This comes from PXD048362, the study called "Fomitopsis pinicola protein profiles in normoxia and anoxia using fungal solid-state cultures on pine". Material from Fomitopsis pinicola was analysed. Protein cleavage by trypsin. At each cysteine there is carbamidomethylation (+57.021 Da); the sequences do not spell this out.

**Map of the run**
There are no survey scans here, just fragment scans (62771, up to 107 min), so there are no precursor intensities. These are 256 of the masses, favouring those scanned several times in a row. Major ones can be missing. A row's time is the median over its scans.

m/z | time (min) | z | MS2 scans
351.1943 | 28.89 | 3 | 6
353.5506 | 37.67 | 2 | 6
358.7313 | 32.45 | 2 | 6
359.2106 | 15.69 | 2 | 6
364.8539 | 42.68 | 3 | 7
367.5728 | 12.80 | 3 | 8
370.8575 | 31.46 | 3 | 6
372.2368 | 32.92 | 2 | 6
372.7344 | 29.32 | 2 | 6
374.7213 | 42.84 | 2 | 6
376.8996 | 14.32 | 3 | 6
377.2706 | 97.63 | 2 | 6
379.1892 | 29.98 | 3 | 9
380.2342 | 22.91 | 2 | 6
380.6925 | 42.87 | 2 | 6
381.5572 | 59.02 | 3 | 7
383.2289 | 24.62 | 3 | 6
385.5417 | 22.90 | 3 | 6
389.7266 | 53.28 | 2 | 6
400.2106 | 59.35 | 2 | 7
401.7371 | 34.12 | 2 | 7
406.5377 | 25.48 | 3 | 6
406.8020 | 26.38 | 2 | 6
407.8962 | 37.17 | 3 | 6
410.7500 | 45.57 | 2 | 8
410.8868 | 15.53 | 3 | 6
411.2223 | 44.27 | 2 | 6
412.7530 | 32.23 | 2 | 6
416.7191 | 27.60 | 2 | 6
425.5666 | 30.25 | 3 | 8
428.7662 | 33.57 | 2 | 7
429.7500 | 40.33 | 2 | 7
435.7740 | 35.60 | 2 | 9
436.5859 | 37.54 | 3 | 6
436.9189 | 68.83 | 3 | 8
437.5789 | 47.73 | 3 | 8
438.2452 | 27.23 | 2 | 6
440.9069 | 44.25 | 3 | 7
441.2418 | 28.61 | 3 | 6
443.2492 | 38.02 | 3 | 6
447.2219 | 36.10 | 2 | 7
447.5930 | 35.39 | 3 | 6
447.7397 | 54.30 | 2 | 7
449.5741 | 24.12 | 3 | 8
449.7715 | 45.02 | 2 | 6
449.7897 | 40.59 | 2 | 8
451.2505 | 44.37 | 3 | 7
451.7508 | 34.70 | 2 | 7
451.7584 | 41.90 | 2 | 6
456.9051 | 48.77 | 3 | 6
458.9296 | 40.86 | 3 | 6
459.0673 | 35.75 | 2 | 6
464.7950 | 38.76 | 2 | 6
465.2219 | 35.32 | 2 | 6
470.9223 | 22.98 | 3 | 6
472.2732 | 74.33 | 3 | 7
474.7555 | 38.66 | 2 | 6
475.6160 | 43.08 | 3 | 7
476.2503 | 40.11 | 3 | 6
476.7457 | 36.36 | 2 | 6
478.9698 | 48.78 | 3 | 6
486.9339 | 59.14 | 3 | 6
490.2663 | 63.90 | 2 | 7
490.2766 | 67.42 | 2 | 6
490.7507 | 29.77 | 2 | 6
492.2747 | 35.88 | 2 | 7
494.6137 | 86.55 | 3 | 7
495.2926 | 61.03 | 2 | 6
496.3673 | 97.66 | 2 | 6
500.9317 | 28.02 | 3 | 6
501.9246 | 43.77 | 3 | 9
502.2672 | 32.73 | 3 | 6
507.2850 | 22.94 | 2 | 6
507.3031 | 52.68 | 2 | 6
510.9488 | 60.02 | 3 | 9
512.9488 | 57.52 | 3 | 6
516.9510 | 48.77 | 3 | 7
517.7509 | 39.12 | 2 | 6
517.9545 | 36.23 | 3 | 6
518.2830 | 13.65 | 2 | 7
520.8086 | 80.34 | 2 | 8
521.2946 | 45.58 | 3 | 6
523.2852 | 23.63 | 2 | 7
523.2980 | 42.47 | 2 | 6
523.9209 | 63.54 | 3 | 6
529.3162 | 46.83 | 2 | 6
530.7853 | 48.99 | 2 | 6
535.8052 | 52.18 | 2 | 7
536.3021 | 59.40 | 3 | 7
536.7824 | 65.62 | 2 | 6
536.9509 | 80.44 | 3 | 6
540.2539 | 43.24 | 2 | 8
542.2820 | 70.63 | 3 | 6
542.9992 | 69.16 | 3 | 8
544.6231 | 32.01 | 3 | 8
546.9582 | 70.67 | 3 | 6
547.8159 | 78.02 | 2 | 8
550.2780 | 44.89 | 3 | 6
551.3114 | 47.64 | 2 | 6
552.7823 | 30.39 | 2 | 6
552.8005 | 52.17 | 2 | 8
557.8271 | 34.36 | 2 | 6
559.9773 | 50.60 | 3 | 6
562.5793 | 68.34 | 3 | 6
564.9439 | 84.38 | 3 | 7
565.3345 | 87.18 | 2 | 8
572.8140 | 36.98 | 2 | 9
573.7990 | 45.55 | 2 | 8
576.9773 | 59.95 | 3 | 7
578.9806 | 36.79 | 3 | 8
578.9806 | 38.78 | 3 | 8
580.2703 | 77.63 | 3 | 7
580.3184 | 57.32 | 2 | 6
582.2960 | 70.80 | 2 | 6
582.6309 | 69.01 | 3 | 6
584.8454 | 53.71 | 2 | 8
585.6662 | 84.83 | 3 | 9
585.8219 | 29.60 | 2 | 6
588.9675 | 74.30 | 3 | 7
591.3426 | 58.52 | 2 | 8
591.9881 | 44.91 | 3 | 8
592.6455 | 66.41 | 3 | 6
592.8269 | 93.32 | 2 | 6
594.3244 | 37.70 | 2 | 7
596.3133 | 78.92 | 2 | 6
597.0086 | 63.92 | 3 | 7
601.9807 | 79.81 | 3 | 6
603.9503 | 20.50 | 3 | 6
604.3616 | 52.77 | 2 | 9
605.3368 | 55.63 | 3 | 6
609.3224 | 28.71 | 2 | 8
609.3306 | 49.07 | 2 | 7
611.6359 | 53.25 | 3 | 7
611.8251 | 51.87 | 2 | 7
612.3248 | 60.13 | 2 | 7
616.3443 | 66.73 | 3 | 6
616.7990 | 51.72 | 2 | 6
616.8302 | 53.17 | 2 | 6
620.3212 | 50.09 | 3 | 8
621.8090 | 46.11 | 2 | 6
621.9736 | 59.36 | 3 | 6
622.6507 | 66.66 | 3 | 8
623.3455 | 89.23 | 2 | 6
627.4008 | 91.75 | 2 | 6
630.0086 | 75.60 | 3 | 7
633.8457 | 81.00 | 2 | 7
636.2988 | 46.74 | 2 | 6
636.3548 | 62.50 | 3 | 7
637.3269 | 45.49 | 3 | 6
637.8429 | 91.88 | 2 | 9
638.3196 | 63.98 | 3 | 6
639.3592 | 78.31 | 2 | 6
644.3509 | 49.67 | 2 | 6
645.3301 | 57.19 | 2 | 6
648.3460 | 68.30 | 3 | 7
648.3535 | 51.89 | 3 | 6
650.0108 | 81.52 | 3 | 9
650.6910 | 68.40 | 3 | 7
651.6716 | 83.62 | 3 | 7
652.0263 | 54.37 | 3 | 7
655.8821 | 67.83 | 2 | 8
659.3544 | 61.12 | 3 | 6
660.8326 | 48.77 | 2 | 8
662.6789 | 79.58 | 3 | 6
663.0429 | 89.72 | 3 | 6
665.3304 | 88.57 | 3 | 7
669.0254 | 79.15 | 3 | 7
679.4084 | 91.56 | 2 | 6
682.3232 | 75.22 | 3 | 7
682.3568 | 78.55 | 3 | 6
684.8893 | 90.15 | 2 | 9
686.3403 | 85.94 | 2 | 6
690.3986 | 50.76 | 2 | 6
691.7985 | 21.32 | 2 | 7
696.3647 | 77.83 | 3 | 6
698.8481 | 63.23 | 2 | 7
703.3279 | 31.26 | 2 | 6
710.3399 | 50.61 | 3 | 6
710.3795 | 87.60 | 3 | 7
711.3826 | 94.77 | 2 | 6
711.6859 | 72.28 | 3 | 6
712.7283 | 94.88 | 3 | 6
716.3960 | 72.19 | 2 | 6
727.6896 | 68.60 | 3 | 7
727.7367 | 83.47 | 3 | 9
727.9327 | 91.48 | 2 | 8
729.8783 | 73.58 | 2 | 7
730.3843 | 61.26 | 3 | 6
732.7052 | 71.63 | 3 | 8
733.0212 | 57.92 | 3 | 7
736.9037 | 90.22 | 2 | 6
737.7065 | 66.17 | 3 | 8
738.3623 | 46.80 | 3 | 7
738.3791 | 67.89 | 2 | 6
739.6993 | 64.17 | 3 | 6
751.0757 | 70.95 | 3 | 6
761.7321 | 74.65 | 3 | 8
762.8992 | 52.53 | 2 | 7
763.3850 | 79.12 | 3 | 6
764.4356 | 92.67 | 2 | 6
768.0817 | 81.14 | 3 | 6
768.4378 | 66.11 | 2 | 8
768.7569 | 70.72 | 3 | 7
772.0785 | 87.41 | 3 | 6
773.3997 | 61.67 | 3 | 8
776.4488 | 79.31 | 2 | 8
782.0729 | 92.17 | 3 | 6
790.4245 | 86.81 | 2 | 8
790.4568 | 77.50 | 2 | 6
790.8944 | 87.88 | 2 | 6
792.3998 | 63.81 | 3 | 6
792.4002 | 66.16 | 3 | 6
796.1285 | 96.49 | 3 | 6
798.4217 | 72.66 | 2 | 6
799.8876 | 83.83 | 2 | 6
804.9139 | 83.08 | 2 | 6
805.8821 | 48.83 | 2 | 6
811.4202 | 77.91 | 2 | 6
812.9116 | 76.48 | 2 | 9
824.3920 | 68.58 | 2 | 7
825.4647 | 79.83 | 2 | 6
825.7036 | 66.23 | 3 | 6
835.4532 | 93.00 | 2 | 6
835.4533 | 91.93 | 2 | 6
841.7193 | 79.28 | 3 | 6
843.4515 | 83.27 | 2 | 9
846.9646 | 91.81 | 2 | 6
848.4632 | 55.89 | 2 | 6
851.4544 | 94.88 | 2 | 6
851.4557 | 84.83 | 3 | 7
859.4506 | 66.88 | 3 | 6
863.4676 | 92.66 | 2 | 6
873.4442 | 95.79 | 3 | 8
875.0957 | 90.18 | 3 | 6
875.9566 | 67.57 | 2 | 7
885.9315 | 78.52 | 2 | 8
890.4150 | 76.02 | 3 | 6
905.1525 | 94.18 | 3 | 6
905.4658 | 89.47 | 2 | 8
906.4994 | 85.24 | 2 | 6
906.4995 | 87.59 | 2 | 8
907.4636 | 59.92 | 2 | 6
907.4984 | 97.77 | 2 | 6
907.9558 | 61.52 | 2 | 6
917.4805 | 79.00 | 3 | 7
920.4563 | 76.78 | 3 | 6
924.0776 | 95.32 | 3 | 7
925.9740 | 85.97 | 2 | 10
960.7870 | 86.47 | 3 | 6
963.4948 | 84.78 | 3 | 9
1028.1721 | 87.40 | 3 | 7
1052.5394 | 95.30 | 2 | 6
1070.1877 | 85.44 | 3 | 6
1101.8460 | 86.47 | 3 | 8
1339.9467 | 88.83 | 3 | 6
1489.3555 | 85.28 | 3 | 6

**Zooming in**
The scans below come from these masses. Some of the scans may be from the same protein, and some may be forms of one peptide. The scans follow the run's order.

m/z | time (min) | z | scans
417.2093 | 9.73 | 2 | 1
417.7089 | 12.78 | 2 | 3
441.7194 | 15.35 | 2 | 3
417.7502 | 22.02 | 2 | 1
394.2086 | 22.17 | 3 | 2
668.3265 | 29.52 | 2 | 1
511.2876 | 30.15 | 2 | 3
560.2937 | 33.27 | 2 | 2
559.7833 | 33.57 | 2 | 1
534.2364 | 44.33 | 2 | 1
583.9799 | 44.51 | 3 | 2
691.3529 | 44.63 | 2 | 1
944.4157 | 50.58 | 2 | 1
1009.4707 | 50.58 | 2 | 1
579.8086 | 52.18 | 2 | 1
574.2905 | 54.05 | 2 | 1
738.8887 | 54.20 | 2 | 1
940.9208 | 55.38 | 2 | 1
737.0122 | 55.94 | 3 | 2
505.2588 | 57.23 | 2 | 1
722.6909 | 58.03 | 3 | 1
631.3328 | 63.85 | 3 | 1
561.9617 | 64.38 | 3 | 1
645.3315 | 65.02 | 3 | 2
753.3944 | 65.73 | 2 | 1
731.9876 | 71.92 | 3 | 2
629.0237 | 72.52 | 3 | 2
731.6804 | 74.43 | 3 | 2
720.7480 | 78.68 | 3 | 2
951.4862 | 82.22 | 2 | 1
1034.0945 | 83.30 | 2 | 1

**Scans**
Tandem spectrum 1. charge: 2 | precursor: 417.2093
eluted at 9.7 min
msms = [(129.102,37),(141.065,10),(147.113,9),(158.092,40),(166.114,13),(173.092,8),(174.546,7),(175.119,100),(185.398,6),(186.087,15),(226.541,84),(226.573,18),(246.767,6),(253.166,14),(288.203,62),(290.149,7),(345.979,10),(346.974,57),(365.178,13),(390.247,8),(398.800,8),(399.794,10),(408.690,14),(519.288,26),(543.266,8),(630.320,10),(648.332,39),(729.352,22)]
Peptide matches:
* NAEESKR, 0.95
Source protein: Protein kinase domain-containing protein (FOMPIDRAFT_1166648, S8E1Q0, Fomitopsis schrenkii)
Peak annotations: a(2) = 158.092, y(1) = 175.119, b(2) = 186.087, y(3) = 390.247, y(4) = 519.288, y(5)-H2O = 630.320, y(5) = 648.332

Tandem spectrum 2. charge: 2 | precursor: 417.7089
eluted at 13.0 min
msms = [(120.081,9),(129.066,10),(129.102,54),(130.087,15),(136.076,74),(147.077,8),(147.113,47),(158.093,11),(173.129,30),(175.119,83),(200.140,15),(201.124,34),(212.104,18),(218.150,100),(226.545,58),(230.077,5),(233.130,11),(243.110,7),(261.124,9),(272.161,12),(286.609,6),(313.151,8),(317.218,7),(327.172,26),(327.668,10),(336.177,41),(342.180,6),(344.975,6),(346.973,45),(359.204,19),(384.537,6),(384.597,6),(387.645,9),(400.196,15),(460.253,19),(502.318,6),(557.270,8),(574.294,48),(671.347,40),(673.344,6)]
Peptide matches:
* YPNTPSR, 0.85
Source protein: GH16 domain-containing protein (FOMPIDRAFT_162459, S8DRD2, Fomitopsis schrenkii)
Peak annotations: imm(Y) = 136.076, y(1)-NH3 = 158.093, y(1) = 175.119, int PN = 212.104, a(2) = 233.130, b(2)-H2O = 243.110, b(2) = 261.124, int PNT = 313.151, y(6)-H2O++ = 327.172, y(6)++ = 336.177, y(3)-NH3 = 342.180, y(3) = 359.204, y(4) = 460.253, y(5)-NH3 = 557.270, y(5) = 574.294, y(6) = 671.347

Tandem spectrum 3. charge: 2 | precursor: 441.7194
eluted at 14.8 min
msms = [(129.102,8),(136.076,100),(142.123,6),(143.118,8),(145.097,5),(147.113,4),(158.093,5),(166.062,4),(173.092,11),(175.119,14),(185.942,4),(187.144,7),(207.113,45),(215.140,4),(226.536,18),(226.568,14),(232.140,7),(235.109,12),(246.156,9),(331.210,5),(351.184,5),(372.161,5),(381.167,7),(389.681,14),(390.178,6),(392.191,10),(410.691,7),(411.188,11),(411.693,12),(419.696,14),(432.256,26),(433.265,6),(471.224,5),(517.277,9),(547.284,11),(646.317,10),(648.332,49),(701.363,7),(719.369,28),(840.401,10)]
Peptide matches:
* YATDTVGR, 0.95
Source protein: aspartyl aminopeptidase (FOMPIDRAFT_1159750, S8EDY9, Fomitopsis schrenkii)
Peak annotations: imm(Y) = 136.076, int AT-CO = 145.097, y(1)-NH3 = 158.093, int AT = 173.092, y(1) = 175.119, a(2) = 207.113, y(2) = 232.140, b(2) = 235.109, y(3) = 331.210, y(7)-H2O++ = 351.184, y(4) = 432.256, y(5) = 547.284, y(6) = 648.332, y(7)-H2O = 701.363, y(7) = 719.369

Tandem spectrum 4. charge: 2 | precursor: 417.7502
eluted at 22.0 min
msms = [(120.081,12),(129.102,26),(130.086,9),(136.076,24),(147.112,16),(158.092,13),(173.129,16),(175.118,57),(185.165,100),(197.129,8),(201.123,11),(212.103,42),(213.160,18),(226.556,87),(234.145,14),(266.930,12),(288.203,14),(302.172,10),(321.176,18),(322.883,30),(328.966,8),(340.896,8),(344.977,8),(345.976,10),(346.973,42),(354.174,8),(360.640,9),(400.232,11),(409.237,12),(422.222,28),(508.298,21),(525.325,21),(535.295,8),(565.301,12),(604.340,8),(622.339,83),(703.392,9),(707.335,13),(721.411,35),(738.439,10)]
Peptide matches:
* IVSLTSSK, 0.99
Source protein: Homoserine dehydrogenase (FOMPIDRAFT_1118818, S8EBS9, Fomitopsis schrenkii)
Peak annotations: y(1)-H2O = 129.102, y(1)-NH3 = 130.086, y(1) = 147.112, a(2) = 185.165, b(2) = 213.160, y(2) = 234.145, int SLT = 302.172, y(3) = 321.176, prec-NH3++ = 409.237, y(4) = 422.222, y(6) = 622.339, y(7)-H2O = 703.392, y(7) = 721.411

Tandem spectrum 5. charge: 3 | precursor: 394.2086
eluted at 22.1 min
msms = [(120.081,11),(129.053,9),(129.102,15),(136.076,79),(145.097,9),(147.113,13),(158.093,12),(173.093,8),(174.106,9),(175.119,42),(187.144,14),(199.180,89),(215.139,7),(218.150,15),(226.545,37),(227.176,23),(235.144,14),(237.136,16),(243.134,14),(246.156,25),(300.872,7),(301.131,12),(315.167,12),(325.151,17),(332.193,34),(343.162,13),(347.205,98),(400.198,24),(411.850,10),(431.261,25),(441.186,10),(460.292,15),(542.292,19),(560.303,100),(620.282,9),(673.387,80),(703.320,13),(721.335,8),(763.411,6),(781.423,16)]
Peptide matches:
* YVHYGTITAR, 0.99
Source protein: GH16 domain-containing protein (FOMPIDRAFT_162459, S8DRD2, Fomitopsis schrenkii)
Peak annotations: imm(Y) = 136.076, y(1)-NH3 = 158.093, y(3)++ = 174.106, y(1) = 175.119, a(2) = 235.144, y(2) = 246.156, y(3) = 347.205, b(3) = 400.198, y(4) = 460.292, b(5) = 620.282, b(6)-H2O = 703.320, b(6) = 721.335, y(7)-H2O = 763.411, y(7) = 781.423

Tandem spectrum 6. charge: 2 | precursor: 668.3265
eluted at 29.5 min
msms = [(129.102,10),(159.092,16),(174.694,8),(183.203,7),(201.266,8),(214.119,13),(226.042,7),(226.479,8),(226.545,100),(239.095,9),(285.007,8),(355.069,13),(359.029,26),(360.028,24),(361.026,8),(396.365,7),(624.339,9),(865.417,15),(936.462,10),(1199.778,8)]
Peptide matches:
* VNWAYQGQQNK, 0.90
Source protein: RRM domain-containing protein (DAEQUDRAFT_7206, A0A165UEL4, Daedalea quercina)
Peak annotations: y(1)-H2O = 129.102, imm(W) = 159.092, b(2) = 214.119, y(7) = 865.417, y(8) = 936.462

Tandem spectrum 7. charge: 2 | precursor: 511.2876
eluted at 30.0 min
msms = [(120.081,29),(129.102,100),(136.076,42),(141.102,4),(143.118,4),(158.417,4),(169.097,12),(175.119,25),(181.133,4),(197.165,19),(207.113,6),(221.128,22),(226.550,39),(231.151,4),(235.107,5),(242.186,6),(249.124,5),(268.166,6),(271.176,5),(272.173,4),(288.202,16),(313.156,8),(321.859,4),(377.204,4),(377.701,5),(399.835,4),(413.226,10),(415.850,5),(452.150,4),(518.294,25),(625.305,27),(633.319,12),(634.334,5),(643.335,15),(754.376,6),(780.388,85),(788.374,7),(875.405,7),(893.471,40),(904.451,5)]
Peptide matches:
* KIFDTEIR, 0.99
Source protein: RRM domain-containing protein (DAEQUDRAFT_7206, A0A165UEL4, Daedalea quercina)
Peak annotations: imm(F) = 120.081, y(1) = 175.119, b(2) = 242.186, y(2)-NH3 = 271.176, y(2) = 288.202, y(4) = 518.294, y(5) = 633.319, y(6) = 780.388, y(7) = 893.471

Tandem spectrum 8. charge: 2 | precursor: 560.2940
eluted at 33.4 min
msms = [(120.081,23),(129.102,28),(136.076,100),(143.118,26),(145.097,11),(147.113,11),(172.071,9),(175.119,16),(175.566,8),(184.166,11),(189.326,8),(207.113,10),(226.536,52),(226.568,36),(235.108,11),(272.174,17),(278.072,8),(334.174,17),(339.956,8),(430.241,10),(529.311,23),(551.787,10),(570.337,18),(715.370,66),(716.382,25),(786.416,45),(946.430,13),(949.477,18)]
Peptide matches:
* GLYAGEVGTPR, 0.99
Source protein: NodB homology domain-containing protein (FOMPIDRAFT_137494, S8E794, Fomitopsis schrenkii)
Peak annotations: imm(Y) = 136.076, a(2) = 143.118, y(1) = 175.119, int YA-CO = 207.113, int YA = 235.108, y(2) = 272.174, b(3) = 334.174, y(4) = 430.241, y(5) = 529.311, prec-NH3++ = 551.787, y(7) = 715.370, y(8) = 786.416, y(9) = 949.477

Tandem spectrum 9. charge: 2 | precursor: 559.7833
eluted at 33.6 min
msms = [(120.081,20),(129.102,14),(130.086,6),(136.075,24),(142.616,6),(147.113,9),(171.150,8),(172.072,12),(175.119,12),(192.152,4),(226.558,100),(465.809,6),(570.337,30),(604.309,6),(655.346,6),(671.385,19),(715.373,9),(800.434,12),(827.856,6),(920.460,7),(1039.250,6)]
Peptide matches:
* GNFETPGQLR, 0.99
Source protein: Peptidase S9 prolyl oligopeptidase catalytic domain-containing protein (FOMPIDRAFT_1045269, S8EM41, Fomitopsis schrenkii)
Peak annotations: imm(F) = 120.081, b(2) = 172.072, y(1) = 175.119, y(5) = 570.337, y(6) = 671.385, y(7) = 800.434

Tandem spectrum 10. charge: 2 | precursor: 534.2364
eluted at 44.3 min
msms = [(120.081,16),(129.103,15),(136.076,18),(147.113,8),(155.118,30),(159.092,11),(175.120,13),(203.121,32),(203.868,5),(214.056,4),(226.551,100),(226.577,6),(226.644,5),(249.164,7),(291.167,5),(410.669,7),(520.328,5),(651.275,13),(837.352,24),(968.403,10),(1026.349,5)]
Peptide matches:
* VMWDMNSGK, 0.99
Source protein: RRM domain-containing protein (DAEQUDRAFT_7206, A0A165UEL4, Daedalea quercina)
Peak annotations: y(1)-H2O = 129.103, y(1) = 147.113, imm(W) = 159.092, a(2) = 203.121, y(3) = 291.167, y(7)-NH3++ = 410.669, y(6) = 651.275, y(7) = 837.352, y(8) = 968.403

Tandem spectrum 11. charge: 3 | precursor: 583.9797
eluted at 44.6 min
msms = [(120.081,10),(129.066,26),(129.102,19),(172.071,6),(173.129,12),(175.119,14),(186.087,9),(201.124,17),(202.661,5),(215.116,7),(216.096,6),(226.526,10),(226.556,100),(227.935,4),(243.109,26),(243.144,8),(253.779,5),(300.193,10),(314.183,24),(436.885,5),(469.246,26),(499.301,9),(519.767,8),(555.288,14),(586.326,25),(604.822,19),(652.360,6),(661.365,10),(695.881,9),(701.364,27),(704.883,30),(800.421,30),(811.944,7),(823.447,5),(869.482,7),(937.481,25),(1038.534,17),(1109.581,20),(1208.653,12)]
Peptide matches:
* AGGGVSIVATHVDSPNLR, 0.99
Source protein: aspartyl aminopeptidase (FOMPIDRAFT_1159750, S8EDY9, Fomitopsis schrenkii)
Peak annotations: b(2) = 129.066, int GGG = 172.071, int SI-CO = 173.129, y(1) = 175.119, b(3) = 186.087, int SI = 201.124, a(4) = 215.116, b(4) = 243.109, int VSI = 300.193, y(8)++ = 469.246, y(4) = 499.301, y(9)++ = 519.767, y(10)++ = 555.288, y(5) = 586.326, y(11)++ = 604.822, y(12)-H2O++ = 652.360, y(12)++ = 661.365, y(13)-H2O++ = 695.881, y(6) = 701.364, y(13)++ = 704.883, y(7) = 800.421, y(8) = 937.481, y(9) = 1038.534, y(10) = 1109.581, y(11) = 1208.653

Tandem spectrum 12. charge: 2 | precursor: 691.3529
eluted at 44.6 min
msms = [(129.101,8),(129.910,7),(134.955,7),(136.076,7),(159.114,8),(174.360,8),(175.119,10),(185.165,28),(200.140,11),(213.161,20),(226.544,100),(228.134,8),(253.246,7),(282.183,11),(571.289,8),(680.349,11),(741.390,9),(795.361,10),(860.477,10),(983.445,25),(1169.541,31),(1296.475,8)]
Peptide matches:
* IVSVSTDGYDAVR, 0.90
Source protein: NAD-binding protein (FOMPIDRAFT_160420, S8F2V9, Fomitopsis schrenkii)
Peak annotations: imm(Y) = 136.076, y(1) = 175.119, a(2) = 185.165, b(2) = 213.161, b(3)-H2O = 282.183, y(6) = 680.349, b(8)-H2O = 741.390, y(7) = 795.361, y(9) = 983.445, y(11) = 1169.541

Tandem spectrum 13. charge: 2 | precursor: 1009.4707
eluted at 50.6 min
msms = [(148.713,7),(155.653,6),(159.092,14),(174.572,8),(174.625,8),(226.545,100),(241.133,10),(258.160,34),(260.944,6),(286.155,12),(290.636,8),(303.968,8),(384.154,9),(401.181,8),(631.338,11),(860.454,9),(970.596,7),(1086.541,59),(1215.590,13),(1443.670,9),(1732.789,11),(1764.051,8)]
Peptide matches:
* WVDSSDLEPETQTTNPAK, 0.90
Source protein: CTP synthase (FOMPIDRAFT_1149950, S8FG62, Fomitopsis schrenkii)
Peak annotations: imm(W) = 159.092, a(2) = 258.160, b(2) = 286.155, b(3) = 401.181, y(6) = 631.338, y(8) = 860.454, y(10) = 1086.541, y(11) = 1215.590, y(16) = 1732.789

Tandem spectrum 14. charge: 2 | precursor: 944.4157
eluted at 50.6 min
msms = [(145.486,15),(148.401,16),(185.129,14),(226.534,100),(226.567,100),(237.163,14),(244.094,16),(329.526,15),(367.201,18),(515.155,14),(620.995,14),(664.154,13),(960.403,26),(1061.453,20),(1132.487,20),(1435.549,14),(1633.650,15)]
Peptide matches:
* ALQDAEQATSFDEDYGK, 0.90
Source protein: Uncharacterized protein (FOMPIDRAFT_1022350, S8EE83, Fomitopsis schrenkii)
Peak annotations: b(2) = 185.129, y(3) = 367.201, y(8) = 960.403, y(9) = 1061.453, y(10) = 1132.487

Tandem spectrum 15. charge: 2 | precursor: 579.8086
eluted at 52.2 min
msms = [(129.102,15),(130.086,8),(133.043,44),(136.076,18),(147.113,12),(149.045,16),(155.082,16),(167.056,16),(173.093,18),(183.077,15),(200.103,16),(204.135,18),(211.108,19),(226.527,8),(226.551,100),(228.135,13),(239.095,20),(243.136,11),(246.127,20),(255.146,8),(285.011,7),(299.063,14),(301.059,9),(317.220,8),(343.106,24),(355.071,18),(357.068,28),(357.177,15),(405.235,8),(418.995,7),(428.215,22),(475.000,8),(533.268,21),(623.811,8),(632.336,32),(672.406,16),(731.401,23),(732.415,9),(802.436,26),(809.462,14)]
Peptide matches:
* [+42.0106]-SVQAVVSSSPR, 0.90
Source protein: Homoserine dehydrogenase (FOMPIDRAFT_1118818, S8EBS9, Fomitopsis schrenkii)
Peak annotations: b(2)-H2O = 211.108, y(2)-NH3 = 255.146, b(3) = 357.177, b(4) = 428.215, y(5) = 533.268, y(6) = 632.336, y(7) = 731.401, y(8) = 802.436

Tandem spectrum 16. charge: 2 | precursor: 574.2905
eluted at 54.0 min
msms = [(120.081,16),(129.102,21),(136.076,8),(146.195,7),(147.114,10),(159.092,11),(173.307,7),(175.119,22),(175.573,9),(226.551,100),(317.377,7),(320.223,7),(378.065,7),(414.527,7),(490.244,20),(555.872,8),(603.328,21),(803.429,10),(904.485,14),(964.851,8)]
Peptide matches:
* QDTSILWER, 0.99
Source protein: Peptidase S9 prolyl oligopeptidase catalytic domain-containing protein (FOMPIDRAFT_1045269, S8EM41, Fomitopsis schrenkii)
Peak annotations: imm(W) = 159.092, y(1) = 175.119, y(3) = 490.244, y(4) = 603.328, y(6) = 803.429, y(7) = 904.485

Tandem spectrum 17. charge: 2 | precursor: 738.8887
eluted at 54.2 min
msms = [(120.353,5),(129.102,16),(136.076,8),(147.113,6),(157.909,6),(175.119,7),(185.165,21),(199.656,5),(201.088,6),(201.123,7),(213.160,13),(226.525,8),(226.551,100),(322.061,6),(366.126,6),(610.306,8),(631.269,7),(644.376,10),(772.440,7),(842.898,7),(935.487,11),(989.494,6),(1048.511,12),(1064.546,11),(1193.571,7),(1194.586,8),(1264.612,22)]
Peptide matches:
* VIAEEYQGGLLER, 0.99
Source protein: Manganese/iron superoxide dismutase C-terminal domain-containing protein (FOMPIDRAFT_1014785, S8EF17, Fomitopsis schrenkii)
Peak annotations: imm(Y) = 136.076, y(1) = 175.119, a(2) = 185.165, b(2) = 213.160, y(6) = 644.376, y(7) = 772.440, y(8) = 935.487, y(9) = 1064.546, y(10) = 1193.571, y(11) = 1264.612

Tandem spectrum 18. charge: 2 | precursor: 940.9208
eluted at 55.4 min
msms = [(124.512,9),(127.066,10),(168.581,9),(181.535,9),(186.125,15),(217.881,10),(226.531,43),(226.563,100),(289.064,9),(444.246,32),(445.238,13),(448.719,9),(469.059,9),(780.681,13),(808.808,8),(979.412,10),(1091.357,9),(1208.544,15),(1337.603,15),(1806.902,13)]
Peptide matches:
* NVCGLEGATSGEFDPEAK, 0.60
Source protein: CTP synthase (FOMPIDRAFT_1149950, S8FG62, Fomitopsis schrenkii), if the peptide is right
Peak annotations: a(2) = 186.125, y(4) = 444.246, y(12) = 1208.544, y(13) = 1337.603

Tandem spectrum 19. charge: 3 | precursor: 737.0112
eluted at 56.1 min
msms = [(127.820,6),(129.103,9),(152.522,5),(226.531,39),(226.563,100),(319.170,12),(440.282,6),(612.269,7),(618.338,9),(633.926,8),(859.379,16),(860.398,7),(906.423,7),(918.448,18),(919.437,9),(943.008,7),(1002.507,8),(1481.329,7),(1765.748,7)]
Peptide matches:
* DKTDAEQAIATM[+15.9949]NGEWLGSR, 0.60
Source protein: RRM domain-containing protein (DAEQUDRAFT_7206, A0A165UEL4, Daedalea quercina), if the peptide is right
Peak annotations: y(3) = 319.170, y(5) = 618.338, b(8) = 859.379, y(8) = 918.448

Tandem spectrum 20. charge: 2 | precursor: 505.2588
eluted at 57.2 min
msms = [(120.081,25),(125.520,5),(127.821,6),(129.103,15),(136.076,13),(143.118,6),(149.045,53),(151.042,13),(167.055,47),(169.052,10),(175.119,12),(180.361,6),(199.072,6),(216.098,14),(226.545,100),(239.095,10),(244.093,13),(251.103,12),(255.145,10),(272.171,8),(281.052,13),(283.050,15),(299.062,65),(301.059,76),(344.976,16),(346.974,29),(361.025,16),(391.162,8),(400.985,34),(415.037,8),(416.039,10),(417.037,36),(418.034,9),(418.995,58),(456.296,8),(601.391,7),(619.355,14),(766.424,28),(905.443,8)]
Peptide matches:
* NEFIFSPR, 0.98
Source protein: aspartyl aminopeptidase (FOMPIDRAFT_1159750, S8EDY9, Fomitopsis schrenkii)
Peak annotations: imm(F) = 120.081, y(1) = 175.119, a(2) = 216.098, b(2) = 244.093, y(2)-NH3 = 255.145, y(2) = 272.171, b(3) = 391.162, y(5) = 619.355, y(6) = 766.424

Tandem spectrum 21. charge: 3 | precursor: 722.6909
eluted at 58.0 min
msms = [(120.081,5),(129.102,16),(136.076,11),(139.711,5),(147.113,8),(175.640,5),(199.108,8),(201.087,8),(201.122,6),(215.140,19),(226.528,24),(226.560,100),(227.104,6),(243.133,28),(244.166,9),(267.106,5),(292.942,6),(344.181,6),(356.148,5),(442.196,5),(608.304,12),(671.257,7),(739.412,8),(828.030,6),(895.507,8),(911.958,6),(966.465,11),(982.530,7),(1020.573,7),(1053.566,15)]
Peptide matches:
* LETPEEAEDVASGVHELNVK, 0.90
Source protein: Uncharacterized protein (FOMPIDRAFT_1022350, S8EE83, Fomitopsis schrenkii)
Peak annotations: y(1)-H2O = 129.102, y(1) = 147.113, a(2) = 215.140, b(2) = 243.133, b(3) = 344.181, y(6) = 739.412, y(8) = 895.507, y(9) = 982.530, y(10) = 1053.566

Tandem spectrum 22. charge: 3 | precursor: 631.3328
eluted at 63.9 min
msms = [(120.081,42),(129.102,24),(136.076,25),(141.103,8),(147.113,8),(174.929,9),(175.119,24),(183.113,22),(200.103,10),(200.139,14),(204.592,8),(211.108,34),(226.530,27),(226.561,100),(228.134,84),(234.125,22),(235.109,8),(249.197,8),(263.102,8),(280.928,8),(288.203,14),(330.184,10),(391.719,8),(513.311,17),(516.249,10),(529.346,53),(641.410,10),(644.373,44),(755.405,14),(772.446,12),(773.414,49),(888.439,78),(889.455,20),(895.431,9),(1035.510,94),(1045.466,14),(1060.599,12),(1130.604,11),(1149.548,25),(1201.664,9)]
Peptide matches:
* INYTAQAATWMKPLQR, 0.90
Source protein: NodB homology domain-containing protein (FOMPIDRAFT_137494, S8E794, Fomitopsis schrenkii)
Peak annotations: imm(Y) = 136.076, y(1) = 175.119, a(2) = 200.139, b(2)-NH3 = 211.108, b(2) = 228.134, y(4) = 513.311, y(5) = 641.410, y(6) = 772.446, y(9) = 1130.604, y(10) = 1201.664

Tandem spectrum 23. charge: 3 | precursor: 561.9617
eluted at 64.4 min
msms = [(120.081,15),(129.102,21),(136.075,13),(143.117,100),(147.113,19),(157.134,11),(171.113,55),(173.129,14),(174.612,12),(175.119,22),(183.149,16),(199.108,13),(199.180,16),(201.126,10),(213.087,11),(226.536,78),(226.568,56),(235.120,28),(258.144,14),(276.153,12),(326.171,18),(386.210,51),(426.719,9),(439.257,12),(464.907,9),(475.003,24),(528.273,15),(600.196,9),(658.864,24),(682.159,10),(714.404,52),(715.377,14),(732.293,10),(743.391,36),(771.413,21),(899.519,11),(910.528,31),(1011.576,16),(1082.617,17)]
Peptide matches:
* TPPLFEIDPDEVRR, 0.60
Source protein: Protein kinase domain-containing protein (FOMPIDRAFT_1166648, S8E1Q0, Fomitopsis schrenkii), if the peptide is right
Peak annotations: imm(F) = 120.081, a(2) = 171.113, y(1) = 175.119, b(2) = 199.108, int IDP = 326.171, y(6)++ = 386.210, y(12)++ = 743.391, y(6) = 771.413

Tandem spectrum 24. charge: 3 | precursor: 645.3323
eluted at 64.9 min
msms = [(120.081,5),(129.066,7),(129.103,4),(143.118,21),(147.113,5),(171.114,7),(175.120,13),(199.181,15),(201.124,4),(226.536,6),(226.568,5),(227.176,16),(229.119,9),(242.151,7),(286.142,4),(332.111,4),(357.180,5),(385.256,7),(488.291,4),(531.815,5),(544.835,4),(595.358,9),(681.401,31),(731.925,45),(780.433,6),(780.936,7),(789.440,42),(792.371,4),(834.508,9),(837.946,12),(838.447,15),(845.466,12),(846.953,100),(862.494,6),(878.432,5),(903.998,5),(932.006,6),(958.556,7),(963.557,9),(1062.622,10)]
Peptide matches:
* LGLRPTVFEEGSEAWSR, 0.60
Source protein: CTP synthase (FOMPIDRAFT_1149950, S8FG62, Fomitopsis schrenkii), if the peptide is right
Peak annotations: imm(F) = 120.081, a(2) = 143.118, b(2) = 171.114, y(1) = 175.120, y(7) = 792.371
Likely co-fragmented peptide: AGIDDTATTLIYTGRPLR (3+), giving b(2) = 129.066, b(3) = 242.151, b(4) = 357.180, y(3) = 385.256, y(7) = 862.494

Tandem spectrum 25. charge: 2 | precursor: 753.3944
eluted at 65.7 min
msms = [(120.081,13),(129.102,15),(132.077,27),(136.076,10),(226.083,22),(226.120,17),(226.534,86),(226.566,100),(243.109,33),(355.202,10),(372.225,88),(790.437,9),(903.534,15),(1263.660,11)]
Peptide matches:
* NQSCILAFTVPQK, 0.90
Source protein: aspartyl aminopeptidase (FOMPIDRAFT_1159750, S8EDY9, Fomitopsis schrenkii)
Peak annotations: imm(F) = 120.081, y(1)-H2O = 129.102, b(2)-NH3 = 226.083, int PQ = 226.120, b(2) = 243.109, y(3)-NH3 = 355.202, y(3) = 372.225, y(7) = 790.437, y(8) = 903.534, y(11) = 1263.660

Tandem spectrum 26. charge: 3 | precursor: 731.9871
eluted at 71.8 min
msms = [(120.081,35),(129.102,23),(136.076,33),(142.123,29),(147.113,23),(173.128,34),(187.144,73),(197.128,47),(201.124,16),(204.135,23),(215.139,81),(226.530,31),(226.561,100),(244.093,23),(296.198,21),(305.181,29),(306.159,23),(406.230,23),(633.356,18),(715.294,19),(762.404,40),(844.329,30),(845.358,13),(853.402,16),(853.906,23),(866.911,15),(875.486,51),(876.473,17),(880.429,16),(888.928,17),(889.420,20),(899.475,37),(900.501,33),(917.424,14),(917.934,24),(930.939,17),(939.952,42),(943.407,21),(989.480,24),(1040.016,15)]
Peptide matches:
* NYQHGGLNYGFVEYMDMR, 0.60
Source protein: RRM domain-containing protein (DAEQUDRAFT_7206, A0A165UEL4, Daedalea quercina), if the peptide is right
Peak annotations: imm(F) = 120.081, imm(Y) = 136.076, y(2) = 306.159, y(5) = 715.294, y(6) = 844.329, y(7) = 943.407

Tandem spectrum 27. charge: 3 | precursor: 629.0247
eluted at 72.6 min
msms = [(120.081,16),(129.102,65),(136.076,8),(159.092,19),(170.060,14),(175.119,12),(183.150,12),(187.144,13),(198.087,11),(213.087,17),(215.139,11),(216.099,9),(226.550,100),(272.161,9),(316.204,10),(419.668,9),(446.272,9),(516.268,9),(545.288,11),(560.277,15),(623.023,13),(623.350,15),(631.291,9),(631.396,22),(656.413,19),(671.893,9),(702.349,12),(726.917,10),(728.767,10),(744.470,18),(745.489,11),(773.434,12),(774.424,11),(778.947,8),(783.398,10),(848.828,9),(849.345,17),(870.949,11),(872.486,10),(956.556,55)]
Peptide matches:
* QSLSQSGLKPDLPFLVR, 0.90
Source protein: Homoserine dehydrogenase (FOMPIDRAFT_1118818, S8EBS9, Fomitopsis schrenkii)
Peak annotations: imm(F) = 120.081, y(1) = 175.119, b(2)-H2O = 198.087, b(2) = 216.099, y(5)++ = 316.204, prec-H2O+++ = 623.023, prec-NH3+++ = 623.350, y(5) = 631.396, y(13)-NH3++ = 726.917, y(6) = 744.470, y(14)++ = 778.947, b(8)-H2O = 783.398, y(8) = 956.556

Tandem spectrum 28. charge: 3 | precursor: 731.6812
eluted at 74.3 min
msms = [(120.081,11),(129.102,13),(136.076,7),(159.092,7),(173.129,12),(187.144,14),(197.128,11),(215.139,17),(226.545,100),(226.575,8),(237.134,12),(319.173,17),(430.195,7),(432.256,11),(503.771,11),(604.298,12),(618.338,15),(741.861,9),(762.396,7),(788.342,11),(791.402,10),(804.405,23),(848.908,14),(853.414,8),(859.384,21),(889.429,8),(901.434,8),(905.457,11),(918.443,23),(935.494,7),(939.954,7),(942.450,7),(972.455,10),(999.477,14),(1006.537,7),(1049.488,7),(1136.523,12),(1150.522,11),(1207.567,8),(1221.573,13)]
Peptide matches:
* DKTDAEQAIATMNGEWLGSR, 0.99
Source protein: RRM domain-containing protein (DAEQUDRAFT_7206, A0A165UEL4, Daedalea quercina)
Peak annotations: imm(W) = 159.092, y(3) = 319.173, b(8)++ = 430.195, y(4) = 432.256, y(5) = 618.338, b(7) = 788.342, y(7) = 804.405, b(8) = 859.384, y(8) = 918.443, b(9) = 972.455, y(9) = 1049.488, y(10) = 1150.522, y(11) = 1221.573

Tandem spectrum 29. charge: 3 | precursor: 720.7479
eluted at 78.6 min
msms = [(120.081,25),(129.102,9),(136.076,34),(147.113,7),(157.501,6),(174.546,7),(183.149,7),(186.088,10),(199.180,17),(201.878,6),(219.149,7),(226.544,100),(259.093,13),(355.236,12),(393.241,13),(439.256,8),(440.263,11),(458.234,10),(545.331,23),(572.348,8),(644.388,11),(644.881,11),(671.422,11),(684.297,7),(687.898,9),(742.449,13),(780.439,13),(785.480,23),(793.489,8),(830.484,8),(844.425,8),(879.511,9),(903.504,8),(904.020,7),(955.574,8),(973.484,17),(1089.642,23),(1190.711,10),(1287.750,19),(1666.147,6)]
Peptide matches:
* LLQFVNASPTPLHAVAAAALR, 0.99
Source protein: aspartyl aminopeptidase (FOMPIDRAFT_1159750, S8EDY9, Fomitopsis schrenkii)
Peak annotations: imm(F) = 120.081, a(2) = 199.180, b(3) = 355.236, y(9)++ = 440.263, y(11)++ = 545.331, y(6) = 572.348, y(13)++ = 644.388, y(7) = 671.422, y(14)++ = 687.898, y(8) = 742.449, y(16)++ = 780.439, y(9) = 879.511, y(18)++ = 903.504, y(11) = 1089.642, y(12) = 1190.711, y(13) = 1287.750

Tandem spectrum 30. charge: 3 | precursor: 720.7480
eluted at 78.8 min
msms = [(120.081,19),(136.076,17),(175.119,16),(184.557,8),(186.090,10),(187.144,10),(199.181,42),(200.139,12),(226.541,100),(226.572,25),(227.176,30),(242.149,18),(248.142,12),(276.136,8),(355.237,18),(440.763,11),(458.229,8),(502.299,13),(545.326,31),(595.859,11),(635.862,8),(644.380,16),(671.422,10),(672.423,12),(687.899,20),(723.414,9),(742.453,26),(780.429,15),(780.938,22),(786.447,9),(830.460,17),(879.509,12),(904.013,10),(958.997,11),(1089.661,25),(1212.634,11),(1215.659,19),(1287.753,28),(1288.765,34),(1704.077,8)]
Same precursor as scan 29 and at about the same time. The peaks in common include scan 29's y(8), y(9), y(11), y(11)++, y(13), y(13)++, y(14)++ and y(16)++.
Peptide matches:
* LLQFVNASPTPLHAVAAAALR, 0.99
Source protein: aspartyl aminopeptidase (FOMPIDRAFT_1159750, S8EDY9, Fomitopsis schrenkii)
Peak annotations: imm(F) = 120.081, y(1) = 175.119, a(2) = 199.181, b(2) = 227.176, int LQ = 242.149, int QF = 276.136, b(3) = 355.237, b(4) = 502.299, y(11)++ = 545.326, y(12)++ = 595.859, y(13)-NH3++ = 635.862, y(13)++ = 644.380, y(7) = 671.422, y(14)++ = 687.899, y(15)++ = 723.414, y(8) = 742.453, y(16)++ = 780.429, y(16)++ 13C = 780.938, b(7) = 786.447, b(16)++ = 830.460, y(9) = 879.509, y(11) = 1089.661, y(13) = 1287.753, y(13) 13C = 1288.765

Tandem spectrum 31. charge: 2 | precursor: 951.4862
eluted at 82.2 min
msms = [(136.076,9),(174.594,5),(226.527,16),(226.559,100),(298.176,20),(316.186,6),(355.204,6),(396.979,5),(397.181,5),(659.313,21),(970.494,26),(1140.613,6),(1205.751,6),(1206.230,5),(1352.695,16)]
Peptide matches:
* TTLYAPDGLPITPNDWK, 0.90
Source protein: Homoserine dehydrogenase (FOMPIDRAFT_1118818, S8EBS9, Fomitopsis schrenkii)
Peak annotations: imm(Y) = 136.076, b(3)-H2O = 298.176, b(3) = 316.186, y(5) = 659.313, y(8) = 970.494, y(10) = 1140.613, y(12) = 1352.695

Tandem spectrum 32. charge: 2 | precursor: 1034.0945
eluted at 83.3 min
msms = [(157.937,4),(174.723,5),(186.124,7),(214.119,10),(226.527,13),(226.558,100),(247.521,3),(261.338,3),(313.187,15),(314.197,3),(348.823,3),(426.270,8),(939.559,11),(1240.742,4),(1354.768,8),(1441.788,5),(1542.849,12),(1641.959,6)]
Peptide matches:
* NVVLVTSGGTTVPLELNVVR, 0.90
Source protein: Phosphopantothenate-cysteine ligase (DAEQUDRAFT_686753, A0A165SFT3, Daedalea quercina)
Peak annotations: a(2) = 186.124, b(2) = 214.119, b(3) = 313.187, b(4) = 426.270, y(8) = 939.559, y(11) = 1240.742, y(13) = 1354.768, y(14) = 1441.788, y(15) = 1542.849

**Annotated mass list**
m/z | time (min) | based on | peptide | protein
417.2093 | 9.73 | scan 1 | NAEESKR | Protein kinase domain-containing protein (S8E1Q0)
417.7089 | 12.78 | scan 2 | YPNTPSR | GH16 domain-containing protein (S8DRD2)
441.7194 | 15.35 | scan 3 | YATDTVGR | aspartyl aminopeptidase (S8EDY9)
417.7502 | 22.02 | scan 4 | IVSLTSSK | Homoserine dehydrogenase (S8EBS9)
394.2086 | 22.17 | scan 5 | YVHYGTITAR | GH16 domain-containing protein (S8DRD2)
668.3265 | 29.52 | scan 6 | VNWAYQGQQNK | RRM domain-containing protein (A0A165UEL4)
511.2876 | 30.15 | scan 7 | KIFDTEIR | RRM domain-containing protein (A0A165UEL4)
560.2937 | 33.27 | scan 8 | GLYAGEVGTPR | NodB homology domain-containing protein (S8E794)
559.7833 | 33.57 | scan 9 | GNFETPGQLR | Peptidase S9 prolyl oligopeptidase catalytic domain-containing protein (S8EM41)
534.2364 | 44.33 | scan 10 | VMWDMNSGK | RRM domain-containing protein (A0A165UEL4)
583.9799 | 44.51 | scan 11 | AGGGVSIVATHVDSPNLR | aspartyl aminopeptidase (S8EDY9)
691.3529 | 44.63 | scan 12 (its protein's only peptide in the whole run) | IVSVSTDGYDAVR | NAD-binding protein (S8F2V9) (rests on one peptide)
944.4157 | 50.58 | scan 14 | ALQDAEQATSFDEDYGK | Uncharacterized protein (S8EE83)
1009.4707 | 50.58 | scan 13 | WVDSSDLEPETQTTNPAK | CTP synthase (S8FG62)
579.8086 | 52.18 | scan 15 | [+42.0106]-SVQAVVSSSPR | Homoserine dehydrogenase (S8EBS9)
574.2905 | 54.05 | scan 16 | QDTSILWER | Peptidase S9 prolyl oligopeptidase catalytic domain-containing protein (S8EM41)
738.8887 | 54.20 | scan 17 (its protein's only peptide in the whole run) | VIAEEYQGGLLER | Manganese/iron superoxide dismutase C-terminal domain-containing protein (S8EF17) (rests on one peptide)
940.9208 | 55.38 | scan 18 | NVCGLEGATSGEFDPEAK (uncertain) | CTP synthase (S8FG62), if the peptide is right
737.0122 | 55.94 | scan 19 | DKTDAEQAIATM[+15.9949]NGEWLGSR (uncertain) | RRM domain-containing protein (A0A165UEL4), if the peptide is right
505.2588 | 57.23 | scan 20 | NEFIFSPR | aspartyl aminopeptidase (S8EDY9)
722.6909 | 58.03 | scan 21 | LETPEEAEDVASGVHELNVK | Uncharacterized protein (S8EE83)
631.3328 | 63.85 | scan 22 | INYTAQAATWMKPLQR | NodB homology domain-containing protein (S8E794)
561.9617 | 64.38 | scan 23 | TPPLFEIDPDEVRR (uncertain) | Protein kinase domain-containing protein (S8E1Q0), if the peptide is right
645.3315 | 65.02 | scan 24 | LGLRPTVFEEGSEAWSR (uncertain) | CTP synthase (S8FG62), if the peptide is right
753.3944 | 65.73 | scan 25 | NQSCILAFTVPQK | aspartyl aminopeptidase (S8EDY9)
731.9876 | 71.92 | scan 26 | NYQHGGLNYGFVEYMDMR (uncertain) | RRM domain-containing protein (A0A165UEL4), if the peptide is right
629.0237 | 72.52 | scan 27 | QSLSQSGLKPDLPFLVR | Homoserine dehydrogenase (S8EBS9)
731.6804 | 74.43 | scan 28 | DKTDAEQAIATMNGEWLGSR | RRM domain-containing protein (A0A165UEL4)
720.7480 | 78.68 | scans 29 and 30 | LLQFVNASPTPLHAVAAAALR | aspartyl aminopeptidase (S8EDY9)
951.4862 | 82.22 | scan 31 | TTLYAPDGLPITPNDWK | Homoserine dehydrogenase (S8EBS9)
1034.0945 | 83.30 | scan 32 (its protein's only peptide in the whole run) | NVVLVTSGGTTVPLELNVVR | Phosphopantothenate-cysteine ligase (A0A165SFT3) (rests on one peptide)

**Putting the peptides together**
- Scans 2 and 5: 2 peptides of GH16 domain-containing protein (FOMPIDRAFT_162459, S8DRD2, Fomitopsis schrenkii). These scans cover residues 140-149 and 252-258 of its 369 residues.
- Scans 3, 11, 20, 25, 29 and 30: 5 peptides of aspartyl aminopeptidase (FOMPIDRAFT_1159750, S8EDY9, Fomitopsis schrenkii). These scans cover residues 13-33, 63-75, 78-95, 254-261 and 381-388 of its 474 residues.
- Scans 4, 15, 27 and 31: 4 peptides of Homoserine dehydrogenase (FOMPIDRAFT_1118818, S8EBS9, Fomitopsis schrenkii). These scans cover residues 2-12 and 43-84 of its 372 residues.
- Scans 6, 7, 10 and 28: 4 peptides of RRM domain-containing protein (DAEQUDRAFT_7206, A0A165UEL4, Daedalea quercina). These scans cover residues 82-100, 138-146 and 157-176 of its 429 residues. Scans 19 and 26 may belong here too.
- Scans 8 and 22: 2 peptides of NodB homology domain-containing protein (FOMPIDRAFT_137494, S8E794, Fomitopsis schrenkii). These scans cover residues 35-45 and 169-184 of its 304 residues.
- Scans 9 and 16: 2 peptides of Peptidase S9 prolyl oligopeptidase catalytic domain-containing protein (FOMPIDRAFT_1045269, S8EM41, Fomitopsis schrenkii). These scans cover residues 23-32 and 146-154 of its 261 residues.
- Scans 14 and 21: 2 peptides of Uncharacterized protein (FOMPIDRAFT_1022350, S8EE83, Fomitopsis schrenkii). These scans cover residues 194-213 and 295-311 of its 410 residues.